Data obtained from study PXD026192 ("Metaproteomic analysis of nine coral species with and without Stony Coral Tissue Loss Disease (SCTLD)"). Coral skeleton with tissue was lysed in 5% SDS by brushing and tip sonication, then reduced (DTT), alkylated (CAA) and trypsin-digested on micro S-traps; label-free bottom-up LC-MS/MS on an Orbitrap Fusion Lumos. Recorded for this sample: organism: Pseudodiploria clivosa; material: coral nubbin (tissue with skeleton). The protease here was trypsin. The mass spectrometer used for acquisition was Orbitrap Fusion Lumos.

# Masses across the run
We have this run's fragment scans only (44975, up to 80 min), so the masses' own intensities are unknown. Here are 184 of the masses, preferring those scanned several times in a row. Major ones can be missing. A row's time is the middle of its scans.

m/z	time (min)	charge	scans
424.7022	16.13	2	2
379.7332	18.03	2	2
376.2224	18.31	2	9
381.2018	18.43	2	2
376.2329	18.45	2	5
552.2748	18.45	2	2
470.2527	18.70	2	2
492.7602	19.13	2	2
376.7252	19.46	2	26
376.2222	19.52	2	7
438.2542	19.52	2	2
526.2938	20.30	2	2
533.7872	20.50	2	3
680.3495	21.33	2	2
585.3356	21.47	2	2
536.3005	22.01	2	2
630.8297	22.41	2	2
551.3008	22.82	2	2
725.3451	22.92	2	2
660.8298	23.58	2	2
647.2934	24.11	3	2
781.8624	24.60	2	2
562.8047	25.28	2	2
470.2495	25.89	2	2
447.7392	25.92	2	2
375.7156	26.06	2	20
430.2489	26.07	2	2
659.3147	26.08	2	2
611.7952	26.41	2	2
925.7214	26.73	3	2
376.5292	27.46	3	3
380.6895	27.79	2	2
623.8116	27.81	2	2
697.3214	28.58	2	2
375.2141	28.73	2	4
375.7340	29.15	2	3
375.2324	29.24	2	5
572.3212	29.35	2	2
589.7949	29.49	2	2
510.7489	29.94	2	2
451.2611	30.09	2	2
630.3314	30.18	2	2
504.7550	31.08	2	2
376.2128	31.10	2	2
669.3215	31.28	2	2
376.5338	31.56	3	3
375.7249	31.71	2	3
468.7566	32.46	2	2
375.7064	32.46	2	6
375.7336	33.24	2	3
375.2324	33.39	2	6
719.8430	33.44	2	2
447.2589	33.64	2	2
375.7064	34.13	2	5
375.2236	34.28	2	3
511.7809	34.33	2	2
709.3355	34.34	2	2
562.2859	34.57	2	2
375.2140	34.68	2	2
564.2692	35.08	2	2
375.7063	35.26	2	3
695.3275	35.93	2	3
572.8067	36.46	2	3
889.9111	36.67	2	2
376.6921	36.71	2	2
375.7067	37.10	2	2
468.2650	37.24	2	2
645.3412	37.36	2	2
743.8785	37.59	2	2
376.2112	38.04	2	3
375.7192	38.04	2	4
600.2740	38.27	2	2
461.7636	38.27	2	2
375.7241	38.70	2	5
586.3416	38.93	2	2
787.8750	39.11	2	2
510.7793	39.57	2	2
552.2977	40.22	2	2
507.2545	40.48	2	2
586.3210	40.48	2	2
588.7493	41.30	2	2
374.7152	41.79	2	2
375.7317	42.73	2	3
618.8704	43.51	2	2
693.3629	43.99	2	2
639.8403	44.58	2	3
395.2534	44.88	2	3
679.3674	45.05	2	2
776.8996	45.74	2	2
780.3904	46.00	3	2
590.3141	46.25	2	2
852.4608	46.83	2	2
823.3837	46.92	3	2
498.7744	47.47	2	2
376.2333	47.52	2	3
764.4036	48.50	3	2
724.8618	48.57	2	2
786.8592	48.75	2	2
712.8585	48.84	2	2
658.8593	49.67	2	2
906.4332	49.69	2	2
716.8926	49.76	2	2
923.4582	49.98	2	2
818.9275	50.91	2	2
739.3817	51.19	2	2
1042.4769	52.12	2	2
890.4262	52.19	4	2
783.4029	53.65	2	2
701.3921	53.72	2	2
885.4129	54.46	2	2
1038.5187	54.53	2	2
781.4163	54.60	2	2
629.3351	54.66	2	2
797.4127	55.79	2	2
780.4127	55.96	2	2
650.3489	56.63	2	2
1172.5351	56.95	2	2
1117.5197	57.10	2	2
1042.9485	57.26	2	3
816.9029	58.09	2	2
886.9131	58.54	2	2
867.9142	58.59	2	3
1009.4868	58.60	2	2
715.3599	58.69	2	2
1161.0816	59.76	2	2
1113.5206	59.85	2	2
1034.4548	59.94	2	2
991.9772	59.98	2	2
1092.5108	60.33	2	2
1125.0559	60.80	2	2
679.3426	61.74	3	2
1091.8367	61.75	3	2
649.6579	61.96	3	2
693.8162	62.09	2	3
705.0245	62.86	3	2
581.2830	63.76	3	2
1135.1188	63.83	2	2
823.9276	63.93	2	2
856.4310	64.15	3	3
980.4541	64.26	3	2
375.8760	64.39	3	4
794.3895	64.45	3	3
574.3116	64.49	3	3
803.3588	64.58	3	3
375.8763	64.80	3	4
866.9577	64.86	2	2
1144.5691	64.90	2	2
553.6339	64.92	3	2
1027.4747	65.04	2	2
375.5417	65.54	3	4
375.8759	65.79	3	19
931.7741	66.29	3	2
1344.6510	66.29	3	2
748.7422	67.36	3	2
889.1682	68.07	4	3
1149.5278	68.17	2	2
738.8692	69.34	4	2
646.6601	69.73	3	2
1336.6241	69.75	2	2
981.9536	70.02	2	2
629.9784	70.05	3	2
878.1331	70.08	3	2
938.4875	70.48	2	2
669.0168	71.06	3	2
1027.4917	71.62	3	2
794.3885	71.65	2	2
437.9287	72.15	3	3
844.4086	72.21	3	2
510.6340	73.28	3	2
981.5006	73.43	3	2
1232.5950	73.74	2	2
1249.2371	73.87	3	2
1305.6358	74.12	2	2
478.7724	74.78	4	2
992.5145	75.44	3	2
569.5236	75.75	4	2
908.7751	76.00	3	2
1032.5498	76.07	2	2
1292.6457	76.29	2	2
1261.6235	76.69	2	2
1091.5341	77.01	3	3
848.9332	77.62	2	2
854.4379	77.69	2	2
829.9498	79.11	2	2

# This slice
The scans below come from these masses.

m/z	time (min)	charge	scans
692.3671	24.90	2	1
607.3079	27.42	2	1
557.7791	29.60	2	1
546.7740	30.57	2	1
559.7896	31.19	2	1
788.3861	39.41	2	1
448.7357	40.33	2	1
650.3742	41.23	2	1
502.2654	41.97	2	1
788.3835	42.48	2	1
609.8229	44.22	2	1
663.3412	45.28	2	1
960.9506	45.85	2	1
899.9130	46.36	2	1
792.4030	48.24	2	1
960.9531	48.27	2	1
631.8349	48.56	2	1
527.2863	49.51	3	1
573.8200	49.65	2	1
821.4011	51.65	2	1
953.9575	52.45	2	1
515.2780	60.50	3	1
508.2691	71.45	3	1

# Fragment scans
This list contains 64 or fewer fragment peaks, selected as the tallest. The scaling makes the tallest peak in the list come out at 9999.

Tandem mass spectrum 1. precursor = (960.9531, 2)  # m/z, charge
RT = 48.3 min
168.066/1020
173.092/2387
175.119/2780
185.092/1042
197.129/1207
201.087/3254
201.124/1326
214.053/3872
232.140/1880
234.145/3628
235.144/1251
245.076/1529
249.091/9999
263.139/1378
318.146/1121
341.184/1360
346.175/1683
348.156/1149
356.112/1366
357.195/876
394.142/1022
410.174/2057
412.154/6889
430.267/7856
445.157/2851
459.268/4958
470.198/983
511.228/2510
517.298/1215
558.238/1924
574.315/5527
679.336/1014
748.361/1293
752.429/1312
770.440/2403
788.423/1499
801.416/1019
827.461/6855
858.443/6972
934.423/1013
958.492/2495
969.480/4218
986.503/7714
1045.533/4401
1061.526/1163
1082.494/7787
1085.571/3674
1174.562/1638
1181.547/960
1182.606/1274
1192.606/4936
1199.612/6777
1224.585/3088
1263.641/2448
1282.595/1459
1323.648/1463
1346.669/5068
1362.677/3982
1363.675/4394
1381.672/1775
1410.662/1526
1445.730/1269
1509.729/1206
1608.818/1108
Top candidate: TM[+15.9949]YVM[+15.9949]AFSMGPVGSPVSK (99%)
Fragment matches:
234.145,y2+
430.267,y4+
517.298,y5+
574.315,y6+
770.440,y8+
827.461,y9+
958.492,y10+
1045.533,y11+
1192.606,y12+
1263.641,y13+
1410.662,y14+
1509.729,y15+
249.091,b2+
412.154,b3+
511.228,b4+
752.429,y8-H2O+
1346.669,y14-CH4SO+
1608.818,y16-CH4SO+
185.092,b2-CH4SO+
348.156,b3-CH4SO+
394.142,b3-H2O+
318.146,int. VM[+15.9949]A
341.184,int. PVGS
410.174,int. M[+15.9949]YV

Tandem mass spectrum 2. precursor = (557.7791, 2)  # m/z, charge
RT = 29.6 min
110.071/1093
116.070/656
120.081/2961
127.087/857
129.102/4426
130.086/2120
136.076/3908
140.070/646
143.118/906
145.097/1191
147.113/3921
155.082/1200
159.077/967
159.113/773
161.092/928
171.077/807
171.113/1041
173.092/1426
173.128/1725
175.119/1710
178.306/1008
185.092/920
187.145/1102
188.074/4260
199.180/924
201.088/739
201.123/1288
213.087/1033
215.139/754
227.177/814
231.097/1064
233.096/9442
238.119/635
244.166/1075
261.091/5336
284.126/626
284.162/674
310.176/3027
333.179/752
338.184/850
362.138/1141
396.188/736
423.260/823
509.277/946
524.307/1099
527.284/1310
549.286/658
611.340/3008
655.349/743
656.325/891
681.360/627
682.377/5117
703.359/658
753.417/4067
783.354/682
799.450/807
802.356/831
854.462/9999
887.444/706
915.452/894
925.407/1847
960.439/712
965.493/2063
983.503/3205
Top candidate: METAASTLYK (99%)
Fragment matches:
147.113,y1+
310.176,y2+
423.260,y3+
524.307,y4+
611.340,y5+
682.377,y6+
753.417,y7+
854.462,y8+
983.503,y9+
261.091,b2+
362.138,b3+
129.102,y1-H2O+
130.086,y1-NH3+
333.179,y6-NH3++
965.493,y9-H2O+
233.096,a2+
145.097,int. TA-CO
155.082,int. TA-H2O
159.077,int. AS
173.092,int. TA
187.145,int. TL-CO
213.087,int. ET-H2O
215.139,int. TL
231.097,int. ET
136.076,imm(Y)

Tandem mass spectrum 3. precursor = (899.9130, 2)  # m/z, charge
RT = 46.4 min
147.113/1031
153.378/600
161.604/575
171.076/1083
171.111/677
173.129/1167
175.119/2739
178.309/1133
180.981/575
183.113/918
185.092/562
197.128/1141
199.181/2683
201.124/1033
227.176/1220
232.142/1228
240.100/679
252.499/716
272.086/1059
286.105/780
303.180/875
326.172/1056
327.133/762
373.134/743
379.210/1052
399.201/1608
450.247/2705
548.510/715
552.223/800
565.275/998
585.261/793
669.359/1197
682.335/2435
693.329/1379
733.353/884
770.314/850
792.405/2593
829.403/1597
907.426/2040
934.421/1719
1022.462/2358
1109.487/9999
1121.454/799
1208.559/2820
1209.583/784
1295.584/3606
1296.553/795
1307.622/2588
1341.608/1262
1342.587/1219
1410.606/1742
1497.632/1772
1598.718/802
Top candidate: ISTSDSVSDDVQDAFGR (99%)
Fragment matches:
175.119,y1+
232.142,y2+
379.210,y3+
450.247,y4+
565.275,y5+
693.329,y6+
792.405,y7+
907.426,y8+
1022.462,y9+
1109.487,y10+
1208.559,y11+
1295.584,y12+
1410.606,y13+
1497.632,y14+
1598.718,y15+
201.124,b2+
183.113,b2-H2O+
173.129,a2+

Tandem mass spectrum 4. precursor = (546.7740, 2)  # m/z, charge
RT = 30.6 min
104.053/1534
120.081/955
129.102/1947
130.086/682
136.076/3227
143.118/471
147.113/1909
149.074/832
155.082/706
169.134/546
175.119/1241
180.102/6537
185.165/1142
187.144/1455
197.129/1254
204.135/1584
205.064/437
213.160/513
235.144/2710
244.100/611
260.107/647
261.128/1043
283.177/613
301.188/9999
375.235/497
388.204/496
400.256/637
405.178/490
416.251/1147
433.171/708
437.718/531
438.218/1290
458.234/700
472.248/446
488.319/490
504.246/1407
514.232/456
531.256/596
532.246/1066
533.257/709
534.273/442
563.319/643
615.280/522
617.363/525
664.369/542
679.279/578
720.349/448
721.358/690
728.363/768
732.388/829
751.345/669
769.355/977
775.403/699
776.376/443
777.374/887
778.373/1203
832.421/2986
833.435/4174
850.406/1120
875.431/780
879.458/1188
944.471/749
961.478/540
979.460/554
Top candidate: IM[+15.9949]GPN[+0.9840]YVPGK (95%)
Fragment matches:
147.113,y1+
204.135,y2+
301.188,y3+
400.256,y4+
563.319,y5+
775.403,y7+
388.204,y7++
832.421,y8+
979.460,y9+
261.128,b2+
129.102,y1-H2O+
130.086,y1-NH3+
283.177,y3-H2O+
197.129,b2-CH4SO+
728.363,b7-CH4SO+
433.171,int. GPN[+0.9840]Y
104.053,imm(M)
136.076,imm(Y)

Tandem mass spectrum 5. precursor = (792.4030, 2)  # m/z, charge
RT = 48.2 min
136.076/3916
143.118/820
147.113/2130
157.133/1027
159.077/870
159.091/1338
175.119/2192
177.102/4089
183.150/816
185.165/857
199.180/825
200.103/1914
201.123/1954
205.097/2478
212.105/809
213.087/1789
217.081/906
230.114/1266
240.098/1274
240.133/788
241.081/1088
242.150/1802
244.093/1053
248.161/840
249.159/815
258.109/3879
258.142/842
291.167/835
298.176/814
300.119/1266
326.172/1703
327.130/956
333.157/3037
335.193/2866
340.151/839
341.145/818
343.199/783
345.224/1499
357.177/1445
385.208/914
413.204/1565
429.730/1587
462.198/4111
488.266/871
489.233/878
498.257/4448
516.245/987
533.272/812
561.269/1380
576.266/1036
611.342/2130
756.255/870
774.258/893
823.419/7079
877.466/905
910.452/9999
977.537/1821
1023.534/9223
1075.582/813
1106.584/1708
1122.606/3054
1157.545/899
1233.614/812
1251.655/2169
Top candidate: GFQEVISPN[+0.9840]IYSTK (98%)
Fragment matches:
147.113,y1+
248.161,y2+
335.193,y3+
498.257,y4+
611.342,y5+
823.419,y7+
910.452,y8+
1023.534,y9+
1122.606,y10+
1251.655,y11+
205.097,b2+
333.157,b3+
462.198,b4+
561.269,b5+
177.102,a2+
533.272,a5+
201.123,int. IS
213.087,int. PN[+0.9840]
230.114,int. QE-CO
240.098,int. QE-H2O
258.109,int. QE
298.176,int. ISP
300.119,int. SPN[+0.9840]
326.172,int. PN[+0.9840]I
357.177,int. QEV
413.204,int. ISPN[+0.9840]
489.233,int. PN[+0.9840]IY
576.266,int. PN[+0.9840]IYS
136.076,imm(Y)

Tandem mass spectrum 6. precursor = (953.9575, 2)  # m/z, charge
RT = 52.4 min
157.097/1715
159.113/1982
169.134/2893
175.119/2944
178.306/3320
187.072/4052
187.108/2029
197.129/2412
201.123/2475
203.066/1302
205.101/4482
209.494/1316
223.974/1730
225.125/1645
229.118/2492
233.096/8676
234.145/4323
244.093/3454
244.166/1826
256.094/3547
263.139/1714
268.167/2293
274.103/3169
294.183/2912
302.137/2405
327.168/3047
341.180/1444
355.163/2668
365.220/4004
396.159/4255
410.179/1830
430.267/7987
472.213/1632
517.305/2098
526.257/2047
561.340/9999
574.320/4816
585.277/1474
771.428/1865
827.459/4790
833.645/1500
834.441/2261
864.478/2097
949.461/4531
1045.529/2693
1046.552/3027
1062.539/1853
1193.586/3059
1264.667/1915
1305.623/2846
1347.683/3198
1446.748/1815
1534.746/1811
Top candidate: TMYVM[+15.9949]AFSMGPVGSPVSK with an M+2 precursor (85%)
Fragment matches:
234.145,y2+
430.267,y4+
574.320,y6+
827.459,y9+
1045.529,y11+
233.096,b2+
396.159,b3+
205.101,a2+
341.180,int. PVGS

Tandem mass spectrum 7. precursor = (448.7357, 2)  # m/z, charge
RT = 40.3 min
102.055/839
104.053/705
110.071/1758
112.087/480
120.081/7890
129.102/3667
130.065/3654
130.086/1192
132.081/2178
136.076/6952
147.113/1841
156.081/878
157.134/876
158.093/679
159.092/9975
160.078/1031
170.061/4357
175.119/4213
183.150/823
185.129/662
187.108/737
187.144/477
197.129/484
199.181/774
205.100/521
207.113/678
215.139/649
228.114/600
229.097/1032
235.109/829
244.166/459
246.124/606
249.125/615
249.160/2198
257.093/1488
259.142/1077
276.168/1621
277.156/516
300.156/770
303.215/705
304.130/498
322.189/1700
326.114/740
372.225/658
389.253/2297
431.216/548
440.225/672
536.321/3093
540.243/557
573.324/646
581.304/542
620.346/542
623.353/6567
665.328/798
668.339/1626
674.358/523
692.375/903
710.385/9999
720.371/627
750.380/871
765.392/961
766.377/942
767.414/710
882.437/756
Top candidate: WSSFLTR (98%)
Fragment matches:
175.119,y1+
276.168,y2+
389.253,y3+
536.321,y4+
623.353,y5+
710.385,y6+
158.093,y1-NH3+
259.142,y2-NH3+
372.225,y3-NH3+
692.375,y6-H2O+
246.124,a2+
440.225,precursor-NH3++
187.144,int. LT-CO
197.129,int. LT-H2O
207.113,int. SF-CO
215.139,int. LT
235.109,int. SF
112.087,imm(R-NH3)
120.081,imm(F)
159.092,imm(W)

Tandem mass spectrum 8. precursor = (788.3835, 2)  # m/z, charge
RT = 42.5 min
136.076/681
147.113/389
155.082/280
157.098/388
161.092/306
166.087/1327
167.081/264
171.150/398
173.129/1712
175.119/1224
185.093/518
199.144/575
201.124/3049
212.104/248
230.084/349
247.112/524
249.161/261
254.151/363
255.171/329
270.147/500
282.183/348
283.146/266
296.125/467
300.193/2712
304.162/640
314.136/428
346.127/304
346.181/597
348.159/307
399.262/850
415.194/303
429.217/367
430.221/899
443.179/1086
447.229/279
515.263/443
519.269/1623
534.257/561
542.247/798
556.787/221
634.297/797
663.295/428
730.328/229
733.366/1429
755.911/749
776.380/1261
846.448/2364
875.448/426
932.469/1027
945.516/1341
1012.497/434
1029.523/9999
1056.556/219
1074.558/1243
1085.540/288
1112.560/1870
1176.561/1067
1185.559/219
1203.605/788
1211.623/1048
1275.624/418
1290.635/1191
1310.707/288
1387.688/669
Top candidate: TSPSEEVIVDAWSR (90%)
Fragment matches:
175.119,y1+
519.269,y4+
634.297,y5+
733.366,y6+
846.448,y7+
945.516,y8+
1074.558,y9+
1203.605,y10+
1290.635,y11+
1387.688,y12+
730.328,b7+
430.221,y3-H2O+
1056.556,y9-H2O+
161.092,a2+
296.125,int. PSE-H2O
314.136,int. PSE
346.127,int. SEE
443.179,int. PSEE
542.247,int. PSEEV

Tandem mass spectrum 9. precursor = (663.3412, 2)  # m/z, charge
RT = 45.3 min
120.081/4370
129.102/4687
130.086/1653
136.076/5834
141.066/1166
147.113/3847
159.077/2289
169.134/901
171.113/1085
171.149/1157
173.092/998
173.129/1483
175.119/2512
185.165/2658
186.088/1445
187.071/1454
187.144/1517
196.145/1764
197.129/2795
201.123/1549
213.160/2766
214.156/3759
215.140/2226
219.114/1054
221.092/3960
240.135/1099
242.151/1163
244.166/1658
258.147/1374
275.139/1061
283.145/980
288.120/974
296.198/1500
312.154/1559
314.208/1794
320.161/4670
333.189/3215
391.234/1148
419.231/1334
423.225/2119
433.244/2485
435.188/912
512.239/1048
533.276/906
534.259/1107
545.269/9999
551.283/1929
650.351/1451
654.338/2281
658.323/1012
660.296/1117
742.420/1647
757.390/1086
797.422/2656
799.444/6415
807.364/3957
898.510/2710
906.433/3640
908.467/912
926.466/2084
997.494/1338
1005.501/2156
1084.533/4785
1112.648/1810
Top candidate: QLSAEFVQFEK (99%)
Fragment matches:
147.113,y1+
423.225,y3+
551.283,y4+
650.351,y5+
797.422,y6+
926.466,y7+
997.494,y8+
1084.533,y9+
242.151,b2+
129.102,y1-H2O+
130.086,y1-NH3+
258.147,y2-H2O+
533.276,y4-H2O+
534.259,y4-NH3+
312.154,b3-NH3+
512.239,b5-NH3+
658.323,b6-H2O+
757.390,b7-H2O+
214.156,a2+
654.338,precursor-H2O++
288.120,int. SAE
435.188,int. SAEF
120.081,imm(F)

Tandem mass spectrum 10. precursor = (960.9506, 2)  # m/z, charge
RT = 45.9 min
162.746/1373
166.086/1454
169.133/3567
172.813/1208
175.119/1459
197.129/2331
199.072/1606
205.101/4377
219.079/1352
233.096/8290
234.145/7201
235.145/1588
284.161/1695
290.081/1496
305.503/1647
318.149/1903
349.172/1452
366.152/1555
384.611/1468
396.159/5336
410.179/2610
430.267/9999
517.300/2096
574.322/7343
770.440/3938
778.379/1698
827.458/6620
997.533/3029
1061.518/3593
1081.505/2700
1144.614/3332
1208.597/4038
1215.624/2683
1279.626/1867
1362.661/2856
Same precursor as scan 1, but 2 min earlier. A modification may sit on another residue here, which would move the fragments between the two sites. Shared peaks include that scan's y2+, y4+, y5+, y6+, y8+ and y9+.
Top candidate: TMYVM[+15.9949]AFSM[+15.9949]GPVGSPVSK (99%)
Fragment matches:
234.145,y2+
430.267,y4+
517.300,y5+
574.322,y6+
770.440,y8+
827.458,y9+
1208.597,y12+
1279.626,y13+
233.096,b2+
396.159,b3+
997.533,y11-CH4SO+
205.101,a2+
169.133,int. PV-CO
197.129,int. PV
219.079,int. M[+15.9949]A
284.161,int. SPV
318.149,int. VM[+15.9949]A

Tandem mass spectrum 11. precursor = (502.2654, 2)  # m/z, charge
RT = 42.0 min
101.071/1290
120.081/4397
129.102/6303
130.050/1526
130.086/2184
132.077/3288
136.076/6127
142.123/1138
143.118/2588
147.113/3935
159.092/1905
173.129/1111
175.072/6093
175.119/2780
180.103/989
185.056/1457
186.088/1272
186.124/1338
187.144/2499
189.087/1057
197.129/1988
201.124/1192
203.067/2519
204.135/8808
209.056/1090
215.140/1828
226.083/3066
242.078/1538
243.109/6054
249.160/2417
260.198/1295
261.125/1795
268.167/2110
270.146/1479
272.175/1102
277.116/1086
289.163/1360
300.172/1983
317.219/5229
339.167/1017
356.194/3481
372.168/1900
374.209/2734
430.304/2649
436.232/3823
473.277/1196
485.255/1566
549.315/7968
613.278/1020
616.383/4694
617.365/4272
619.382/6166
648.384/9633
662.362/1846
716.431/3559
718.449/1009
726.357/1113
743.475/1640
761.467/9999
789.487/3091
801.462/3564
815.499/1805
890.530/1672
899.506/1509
Top candidate: N[+0.9840]SGQWLIGK (98%)
Fragment matches:
147.113,y1+
204.135,y2+
317.219,y3+
430.304,y4+
616.383,y5+
801.462,y7+
203.067,b2+
129.102,y1-H2O+
130.086,y1-NH3+
186.124,y2-H2O+
185.056,b2-H2O+
242.078,b3-H2O+
175.072,a2+
372.168,int. GQW
485.255,int. GQWL
101.071,imm(Q)
159.092,imm(W)

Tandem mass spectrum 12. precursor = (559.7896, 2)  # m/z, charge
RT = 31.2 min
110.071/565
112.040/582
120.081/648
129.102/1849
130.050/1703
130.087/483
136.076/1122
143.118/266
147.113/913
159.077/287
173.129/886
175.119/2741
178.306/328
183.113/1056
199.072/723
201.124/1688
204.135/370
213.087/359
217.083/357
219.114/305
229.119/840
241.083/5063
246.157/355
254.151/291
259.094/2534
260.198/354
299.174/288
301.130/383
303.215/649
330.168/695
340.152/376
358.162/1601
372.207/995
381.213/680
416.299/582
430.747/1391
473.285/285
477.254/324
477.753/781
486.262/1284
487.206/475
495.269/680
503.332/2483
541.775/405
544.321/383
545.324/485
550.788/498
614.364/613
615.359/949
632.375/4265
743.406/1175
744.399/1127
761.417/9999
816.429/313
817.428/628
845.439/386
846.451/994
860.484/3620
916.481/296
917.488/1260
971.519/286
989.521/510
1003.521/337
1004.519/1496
Top candidate: [+42.0106]-SEVEESLKR (99%)
Fragment matches:
175.119,y1+
303.215,y2+
416.299,y3+
503.332,y4+
632.375,y5+
761.417,y6+
381.213,y6++
860.484,y7+
430.747,y7++
989.521,y8+
495.269,y8++
130.050,b1+
259.094,b2+
358.162,b3+
487.206,b4+
614.364,y5-H2O+
743.406,y6-H2O+
372.207,y6-H2O++
971.519,y8-H2O+
486.262,y8-H2O++
241.083,b2-H2O+
340.152,b3-H2O+
330.168,a3+
550.788,precursor-H2O++
173.129,int. SL-CO
183.113,int. SL-H2O
199.072,int. ES-H2O
201.124,int. SL
217.083,int. ES
229.119,int. EV

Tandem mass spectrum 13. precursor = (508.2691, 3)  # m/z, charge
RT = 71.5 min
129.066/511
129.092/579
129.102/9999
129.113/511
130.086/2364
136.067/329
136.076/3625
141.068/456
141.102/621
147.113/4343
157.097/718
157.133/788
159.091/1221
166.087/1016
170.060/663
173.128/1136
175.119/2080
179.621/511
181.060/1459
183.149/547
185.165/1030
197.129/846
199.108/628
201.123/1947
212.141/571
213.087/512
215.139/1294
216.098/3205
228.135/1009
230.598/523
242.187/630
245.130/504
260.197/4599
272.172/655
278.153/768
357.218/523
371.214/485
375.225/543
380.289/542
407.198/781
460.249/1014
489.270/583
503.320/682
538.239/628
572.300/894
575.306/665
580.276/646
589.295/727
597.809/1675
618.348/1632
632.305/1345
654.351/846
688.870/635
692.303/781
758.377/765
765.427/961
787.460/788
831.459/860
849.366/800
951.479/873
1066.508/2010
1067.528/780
Top candidate: SQIKDWFDKDLK (99%)
Fragment matches:
147.113,y1+
260.197,y2+
375.225,y3+
503.320,y4+
618.348,y5+
765.427,y6+
951.479,y7+
1066.508,y8+
597.809,y9++
654.351,y10++
216.098,b2+
572.300,b5+
758.377,b6+
632.305,b10++
129.102,y1-H2O+
130.086,y1-NH3+
242.187,y2-H2O+
357.218,y3-H2O+
589.295,y9-NH3++
159.091,imm(W)

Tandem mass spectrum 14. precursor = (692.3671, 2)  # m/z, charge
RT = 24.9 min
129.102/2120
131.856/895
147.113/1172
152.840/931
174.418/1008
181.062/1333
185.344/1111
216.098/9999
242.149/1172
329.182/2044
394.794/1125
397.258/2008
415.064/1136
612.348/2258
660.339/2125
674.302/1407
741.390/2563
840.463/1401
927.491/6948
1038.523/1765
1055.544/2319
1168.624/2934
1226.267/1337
Top candidate: SQLQSVESQHIK (99%)
Fragment matches:
147.113,y1+
397.258,y3+
612.348,y5+
741.390,y6+
840.463,y7+
927.491,y8+
1055.544,y9+
1168.624,y10+
216.098,b2+
329.182,b3+
129.102,y1-H2O+
1038.523,y9-NH3+
242.149,int. QL

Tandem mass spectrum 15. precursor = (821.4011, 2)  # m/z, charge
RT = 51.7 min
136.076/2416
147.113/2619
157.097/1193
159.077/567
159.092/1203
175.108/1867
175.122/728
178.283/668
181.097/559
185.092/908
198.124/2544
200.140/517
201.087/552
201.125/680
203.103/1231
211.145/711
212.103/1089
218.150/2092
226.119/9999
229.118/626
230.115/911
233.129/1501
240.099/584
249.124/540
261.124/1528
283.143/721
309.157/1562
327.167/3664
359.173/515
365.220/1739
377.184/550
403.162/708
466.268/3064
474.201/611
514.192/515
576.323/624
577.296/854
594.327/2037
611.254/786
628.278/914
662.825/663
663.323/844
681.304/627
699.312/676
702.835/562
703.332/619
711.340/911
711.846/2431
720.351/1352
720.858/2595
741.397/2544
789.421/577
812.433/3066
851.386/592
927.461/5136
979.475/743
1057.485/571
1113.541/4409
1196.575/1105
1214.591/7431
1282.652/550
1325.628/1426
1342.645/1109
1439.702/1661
Top candidate: TTPQTWN[+0.9840]AFQTFAK (99%)
Fragment matches:
147.113,y1+
218.150,y2+
365.220,y3+
466.268,y4+
594.327,y5+
741.397,y6+
812.433,y7+
927.461,y8+
1113.541,y9+
1214.591,y10+
1342.645,y11+
1439.702,y12+
720.351,y12++
203.103,b2+
200.140,y2-H2O+
201.125,y2-NH3+
577.296,y5-NH3+
1196.575,y10-H2O+
1325.628,y11-NH3+
662.825,y11-H2O++
711.846,y12-NH3++
185.092,b2-H2O+
175.108,a2+
198.124,int. PQ-CO
212.103,int. QT-H2O
226.119,int. PQ
230.115,int. QT
249.124,int. TF
309.157,int. TPQ-H2O
327.167,int. TPQ
359.173,int. FQT-H2O
377.184,int. FQT
403.162,int. TWN[+0.9840]
474.201,int. TWN[+0.9840]A
628.278,int. PQTWN[+0.9840]
699.312,int. PQTWN[+0.9840]A
159.092,imm(W)
663.323,y11-H2O++ isotope

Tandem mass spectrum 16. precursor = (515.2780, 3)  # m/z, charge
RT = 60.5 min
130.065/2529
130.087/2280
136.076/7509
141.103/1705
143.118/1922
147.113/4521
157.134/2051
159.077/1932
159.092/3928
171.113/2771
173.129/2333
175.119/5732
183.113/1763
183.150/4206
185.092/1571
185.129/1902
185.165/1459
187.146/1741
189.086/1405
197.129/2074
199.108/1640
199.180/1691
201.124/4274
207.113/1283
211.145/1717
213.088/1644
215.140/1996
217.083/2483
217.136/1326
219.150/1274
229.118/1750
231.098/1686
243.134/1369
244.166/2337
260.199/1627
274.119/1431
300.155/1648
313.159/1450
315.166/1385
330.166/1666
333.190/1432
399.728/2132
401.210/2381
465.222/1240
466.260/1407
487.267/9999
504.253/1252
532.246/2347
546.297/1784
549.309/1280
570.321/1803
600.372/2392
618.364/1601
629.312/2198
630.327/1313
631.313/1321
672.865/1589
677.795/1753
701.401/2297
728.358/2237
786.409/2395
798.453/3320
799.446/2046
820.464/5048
Top candidate: TN[+0.9840]LAMITPTIPGWK (98%)
Fragment matches:
147.113,y1+
333.190,y2+
487.267,y4+
701.401,y6+
798.453,y7+
399.728,y7++
217.083,b2+
330.166,b3+
401.210,b4+
532.246,b5+
130.087,y1-NH3+
728.358,b7-H2O+
189.086,a2+
504.253,a5+
300.155,int. N[+0.9840]LA
159.092,imm(W)

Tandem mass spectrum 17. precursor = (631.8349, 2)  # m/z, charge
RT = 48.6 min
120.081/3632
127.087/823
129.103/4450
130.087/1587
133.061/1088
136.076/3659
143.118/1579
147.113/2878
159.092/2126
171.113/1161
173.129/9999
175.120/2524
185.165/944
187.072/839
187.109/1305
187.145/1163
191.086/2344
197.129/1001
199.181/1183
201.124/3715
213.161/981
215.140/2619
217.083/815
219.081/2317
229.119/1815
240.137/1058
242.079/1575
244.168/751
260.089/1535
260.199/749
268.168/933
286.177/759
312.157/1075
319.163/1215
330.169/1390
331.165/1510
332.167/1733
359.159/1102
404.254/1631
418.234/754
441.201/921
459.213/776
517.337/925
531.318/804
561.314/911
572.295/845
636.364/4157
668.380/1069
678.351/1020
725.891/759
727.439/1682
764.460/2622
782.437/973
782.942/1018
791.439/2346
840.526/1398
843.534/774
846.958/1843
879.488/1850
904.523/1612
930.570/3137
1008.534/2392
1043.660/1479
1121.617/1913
Top candidate: GSDVIIM[+15.9949]LVGN[+0.9840]K (98%)
Fragment matches:
147.113,y1+
319.163,y3+
418.234,y4+
531.318,y5+
678.351,y6+
791.439,y7+
904.523,y8+
260.089,b3+
359.159,b4+
129.103,y1-H2O+
130.087,y1-NH3+
331.165,y6-NH3++
727.439,y7-CH4SO+
840.526,y8-CH4SO+
242.079,b3-H2O+

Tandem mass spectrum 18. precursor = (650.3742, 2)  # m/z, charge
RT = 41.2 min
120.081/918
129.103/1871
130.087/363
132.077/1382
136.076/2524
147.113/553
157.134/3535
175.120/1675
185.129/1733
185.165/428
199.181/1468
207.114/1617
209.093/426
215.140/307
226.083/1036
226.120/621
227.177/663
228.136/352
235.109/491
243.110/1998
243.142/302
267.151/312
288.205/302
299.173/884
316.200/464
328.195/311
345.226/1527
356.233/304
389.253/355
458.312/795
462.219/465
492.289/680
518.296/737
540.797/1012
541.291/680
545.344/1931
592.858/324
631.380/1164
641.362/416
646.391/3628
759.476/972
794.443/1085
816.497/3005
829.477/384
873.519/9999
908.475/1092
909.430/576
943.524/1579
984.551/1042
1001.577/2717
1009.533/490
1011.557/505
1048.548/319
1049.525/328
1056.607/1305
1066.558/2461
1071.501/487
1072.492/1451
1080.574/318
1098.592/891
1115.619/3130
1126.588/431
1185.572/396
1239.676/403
Top candidate: AINQGGLTSIGLR (99%)
Fragment matches:
175.120,y1+
288.205,y2+
345.226,y3+
458.312,y4+
545.344,y5+
646.391,y6+
759.476,y7+
816.497,y8+
873.519,y9+
1001.577,y10+
1115.619,y11+
185.129,b2+
299.173,b3+
984.551,y10-NH3+
492.289,y10-H2O++
1098.592,y11-NH3+
157.134,a2+
215.140,int. LT
228.136,int. IN
243.110,int. NQ

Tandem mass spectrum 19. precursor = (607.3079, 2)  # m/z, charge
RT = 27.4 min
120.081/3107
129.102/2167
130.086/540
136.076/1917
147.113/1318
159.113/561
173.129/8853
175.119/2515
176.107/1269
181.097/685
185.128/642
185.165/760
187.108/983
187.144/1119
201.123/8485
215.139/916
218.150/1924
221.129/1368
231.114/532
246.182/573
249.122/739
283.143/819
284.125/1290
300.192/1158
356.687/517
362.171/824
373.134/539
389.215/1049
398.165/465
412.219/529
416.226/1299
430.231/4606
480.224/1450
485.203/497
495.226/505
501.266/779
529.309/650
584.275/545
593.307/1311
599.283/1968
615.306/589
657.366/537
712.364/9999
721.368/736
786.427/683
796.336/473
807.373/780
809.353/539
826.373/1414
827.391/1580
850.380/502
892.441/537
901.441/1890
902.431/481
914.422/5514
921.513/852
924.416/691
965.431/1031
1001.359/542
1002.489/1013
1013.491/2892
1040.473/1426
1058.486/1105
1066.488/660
Top candidate: SLVSDPNAPN[+0.9840]AK (98%)
Fragment matches:
147.113,y1+
218.150,y2+
430.231,y4+
501.266,y5+
615.306,y6+
712.364,y7+
356.687,y7++
827.391,y8+
914.422,y9+
1013.491,y10+
201.123,b2+
300.192,b3+
129.102,y1-H2O+
130.086,y1-NH3+
412.219,y4-H2O+
173.129,a2+
159.113,int. VS-CO
187.108,int. VS
283.143,int. PNA
284.125,int. APN[+0.9840]
398.165,int. DPNA

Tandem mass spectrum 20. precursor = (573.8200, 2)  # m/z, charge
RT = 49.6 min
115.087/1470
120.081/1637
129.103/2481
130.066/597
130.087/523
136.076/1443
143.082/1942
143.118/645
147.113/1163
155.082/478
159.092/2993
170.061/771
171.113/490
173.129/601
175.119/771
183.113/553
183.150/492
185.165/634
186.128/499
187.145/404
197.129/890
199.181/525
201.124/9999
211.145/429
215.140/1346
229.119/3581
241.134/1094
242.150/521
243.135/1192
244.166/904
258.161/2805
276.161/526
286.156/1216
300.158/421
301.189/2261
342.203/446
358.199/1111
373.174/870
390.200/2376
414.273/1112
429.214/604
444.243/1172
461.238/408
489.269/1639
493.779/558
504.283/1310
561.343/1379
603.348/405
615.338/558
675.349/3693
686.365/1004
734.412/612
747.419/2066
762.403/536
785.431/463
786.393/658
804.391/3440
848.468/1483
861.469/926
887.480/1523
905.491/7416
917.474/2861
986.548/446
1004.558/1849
Top candidate: AAVGTWFLGPK (99%)
Fragment matches:
147.113,y1+
244.166,y2+
301.189,y3+
414.273,y4+
561.343,y5+
747.419,y6+
848.468,y7+
905.491,y8+
1004.558,y9+
143.082,b2+
242.150,b3+
129.103,y1-H2O+
130.087,y1-NH3+
887.480,y8-H2O+
444.243,y8-H2O++
986.548,y9-H2O+
493.779,y9-H2O++
115.087,a2+
120.081,imm(F)
159.092,imm(W)

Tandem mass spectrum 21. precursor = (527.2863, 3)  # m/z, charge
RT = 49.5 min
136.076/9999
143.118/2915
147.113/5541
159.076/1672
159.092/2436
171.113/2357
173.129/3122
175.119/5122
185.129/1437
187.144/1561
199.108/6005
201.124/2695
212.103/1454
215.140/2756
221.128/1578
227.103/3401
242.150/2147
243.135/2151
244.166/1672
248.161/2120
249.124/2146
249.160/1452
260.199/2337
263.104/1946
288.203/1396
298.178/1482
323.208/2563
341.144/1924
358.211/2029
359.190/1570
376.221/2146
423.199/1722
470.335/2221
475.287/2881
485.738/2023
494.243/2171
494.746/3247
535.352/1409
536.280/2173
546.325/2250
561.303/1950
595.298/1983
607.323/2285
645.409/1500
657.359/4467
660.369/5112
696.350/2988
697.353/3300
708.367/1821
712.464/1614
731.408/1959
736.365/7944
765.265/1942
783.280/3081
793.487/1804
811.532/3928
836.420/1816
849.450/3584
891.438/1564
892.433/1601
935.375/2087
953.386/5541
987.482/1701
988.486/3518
Top candidate: DGLHLAELANAVQTK (99%)
Fragment matches:
147.113,y1+
248.161,y2+
376.221,y3+
475.287,y4+
546.325,y5+
660.369,y6+
731.408,y7+
423.199,b4+
212.103,b4++
536.280,b5+
607.323,b6+
736.365,b7+
849.450,b8+
358.211,y3-H2O+
359.190,y3-NH3+
708.367,b14-H2O++

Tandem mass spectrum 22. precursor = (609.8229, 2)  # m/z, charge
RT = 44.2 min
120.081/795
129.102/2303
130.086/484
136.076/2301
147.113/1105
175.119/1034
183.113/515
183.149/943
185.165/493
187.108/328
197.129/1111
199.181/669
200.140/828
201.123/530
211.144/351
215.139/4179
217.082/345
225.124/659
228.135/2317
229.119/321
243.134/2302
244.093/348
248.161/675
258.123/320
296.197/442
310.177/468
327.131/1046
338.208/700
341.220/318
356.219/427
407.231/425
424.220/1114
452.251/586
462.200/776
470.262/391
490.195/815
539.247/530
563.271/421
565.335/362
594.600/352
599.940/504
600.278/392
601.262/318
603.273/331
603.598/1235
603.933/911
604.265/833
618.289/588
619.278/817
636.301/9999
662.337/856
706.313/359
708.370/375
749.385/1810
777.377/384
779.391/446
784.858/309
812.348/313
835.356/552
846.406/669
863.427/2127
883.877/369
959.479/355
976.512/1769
Top candidate: ELLNIPDNYK (99%)
Fragment matches:
147.113,y1+
310.177,y2+
424.220,y3+
539.247,y4+
636.301,y5+
749.385,y6+
863.427,y7+
976.512,y8+
243.134,b2+
356.219,b3+
470.262,b4+
129.102,y1-H2O+
130.086,y1-NH3+
618.289,y5-H2O+
619.278,y5-NH3+
846.406,y7-NH3+
959.479,y8-NH3+
225.124,b2-H2O+
338.208,b3-H2O+
452.251,b4-H2O+
565.335,b5-H2O+
215.139,a2+
183.149,int. IP-CO
200.140,int. LN-CO
211.144,int. IP
228.135,int. LN
327.131,int. PDN
341.220,int. LLN
490.195,int. PDNY
136.076,imm(Y)

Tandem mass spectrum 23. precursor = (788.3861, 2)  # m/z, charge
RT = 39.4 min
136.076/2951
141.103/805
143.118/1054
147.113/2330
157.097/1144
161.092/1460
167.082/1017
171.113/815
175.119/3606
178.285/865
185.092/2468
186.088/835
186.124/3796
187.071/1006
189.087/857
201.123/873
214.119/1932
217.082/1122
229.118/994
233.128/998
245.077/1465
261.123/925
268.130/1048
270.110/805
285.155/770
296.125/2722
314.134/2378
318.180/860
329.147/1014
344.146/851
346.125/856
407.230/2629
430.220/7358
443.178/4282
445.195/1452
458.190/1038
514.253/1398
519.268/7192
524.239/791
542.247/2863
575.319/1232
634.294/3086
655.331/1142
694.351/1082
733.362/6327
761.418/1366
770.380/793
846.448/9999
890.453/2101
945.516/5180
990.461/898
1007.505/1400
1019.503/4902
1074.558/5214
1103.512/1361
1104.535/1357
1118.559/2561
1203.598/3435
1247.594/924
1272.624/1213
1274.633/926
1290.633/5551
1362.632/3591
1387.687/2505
Same precursor as scan 8, but 3 min earlier. Recurring here: that scan's y5+, y6+, y7+, y8+, y9+, y10+, y11+ and y12+.
Top candidate: TSPSEEVIVDAWSR (99%)
Fragment matches:
175.119,y1+
519.268,y4+
634.294,y5+
733.362,y6+
846.448,y7+
945.516,y8+
1074.558,y9+
1203.598,y10+
1290.633,y11+
1387.687,y12+
694.351,y12++
189.087,b2+
430.220,y3-H2O+
1272.624,y11-H2O+
268.130,b3-H2O+
161.092,a2+
157.097,int. SP-CO
167.082,int. SP-H2O
185.092,int. SP
187.071,int. DA
201.123,int. EV-CO
217.082,int. SE
229.118,int. EV
296.125,int. PSE-H2O
314.134,int. PSE
346.125,int. SEE
443.178,int. PSEE
445.195,int. SEEV
542.247,int. PSEEV
655.331,int. PSEEVI

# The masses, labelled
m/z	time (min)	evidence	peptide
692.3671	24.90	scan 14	SQLQSVESQHIK
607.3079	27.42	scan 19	SLVSDPNAPN[+0.9840]AK
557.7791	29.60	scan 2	METAASTLYK
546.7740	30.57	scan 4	IM[+15.9949]GPN[+0.9840]YVPGK
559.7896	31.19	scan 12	[+42.0106]-SEVEESLKR
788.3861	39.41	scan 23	TSPSEEVIVDAWSR
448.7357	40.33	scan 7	WSSFLTR
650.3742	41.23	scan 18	AINQGGLTSIGLR
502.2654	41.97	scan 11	N[+0.9840]SGQWLIGK
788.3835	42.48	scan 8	TSPSEEVIVDAWSR
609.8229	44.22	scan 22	ELLNIPDNYK
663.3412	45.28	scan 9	QLSAEFVQFEK
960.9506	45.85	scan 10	TMYVM[+15.9949]AFSM[+15.9949]GPVGSPVSK
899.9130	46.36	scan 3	ISTSDSVSDDVQDAFGR
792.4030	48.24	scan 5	GFQEVISPN[+0.9840]IYSTK
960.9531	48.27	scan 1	TM[+15.9949]YVM[+15.9949]AFSMGPVGSPVSK
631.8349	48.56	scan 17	GSDVIIM[+15.9949]LVGN[+0.9840]K
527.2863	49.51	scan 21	DGLHLAELANAVQTK
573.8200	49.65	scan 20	AAVGTWFLGPK
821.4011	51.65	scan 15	TTPQTWN[+0.9840]AFQTFAK
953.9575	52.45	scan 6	TMYVM[+15.9949]AFSMGPVGSPVSK with an M+2 precursor
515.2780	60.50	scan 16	TN[+0.9840]LAMITPTIPGWK
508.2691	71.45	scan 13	SQIKDWFDKDLK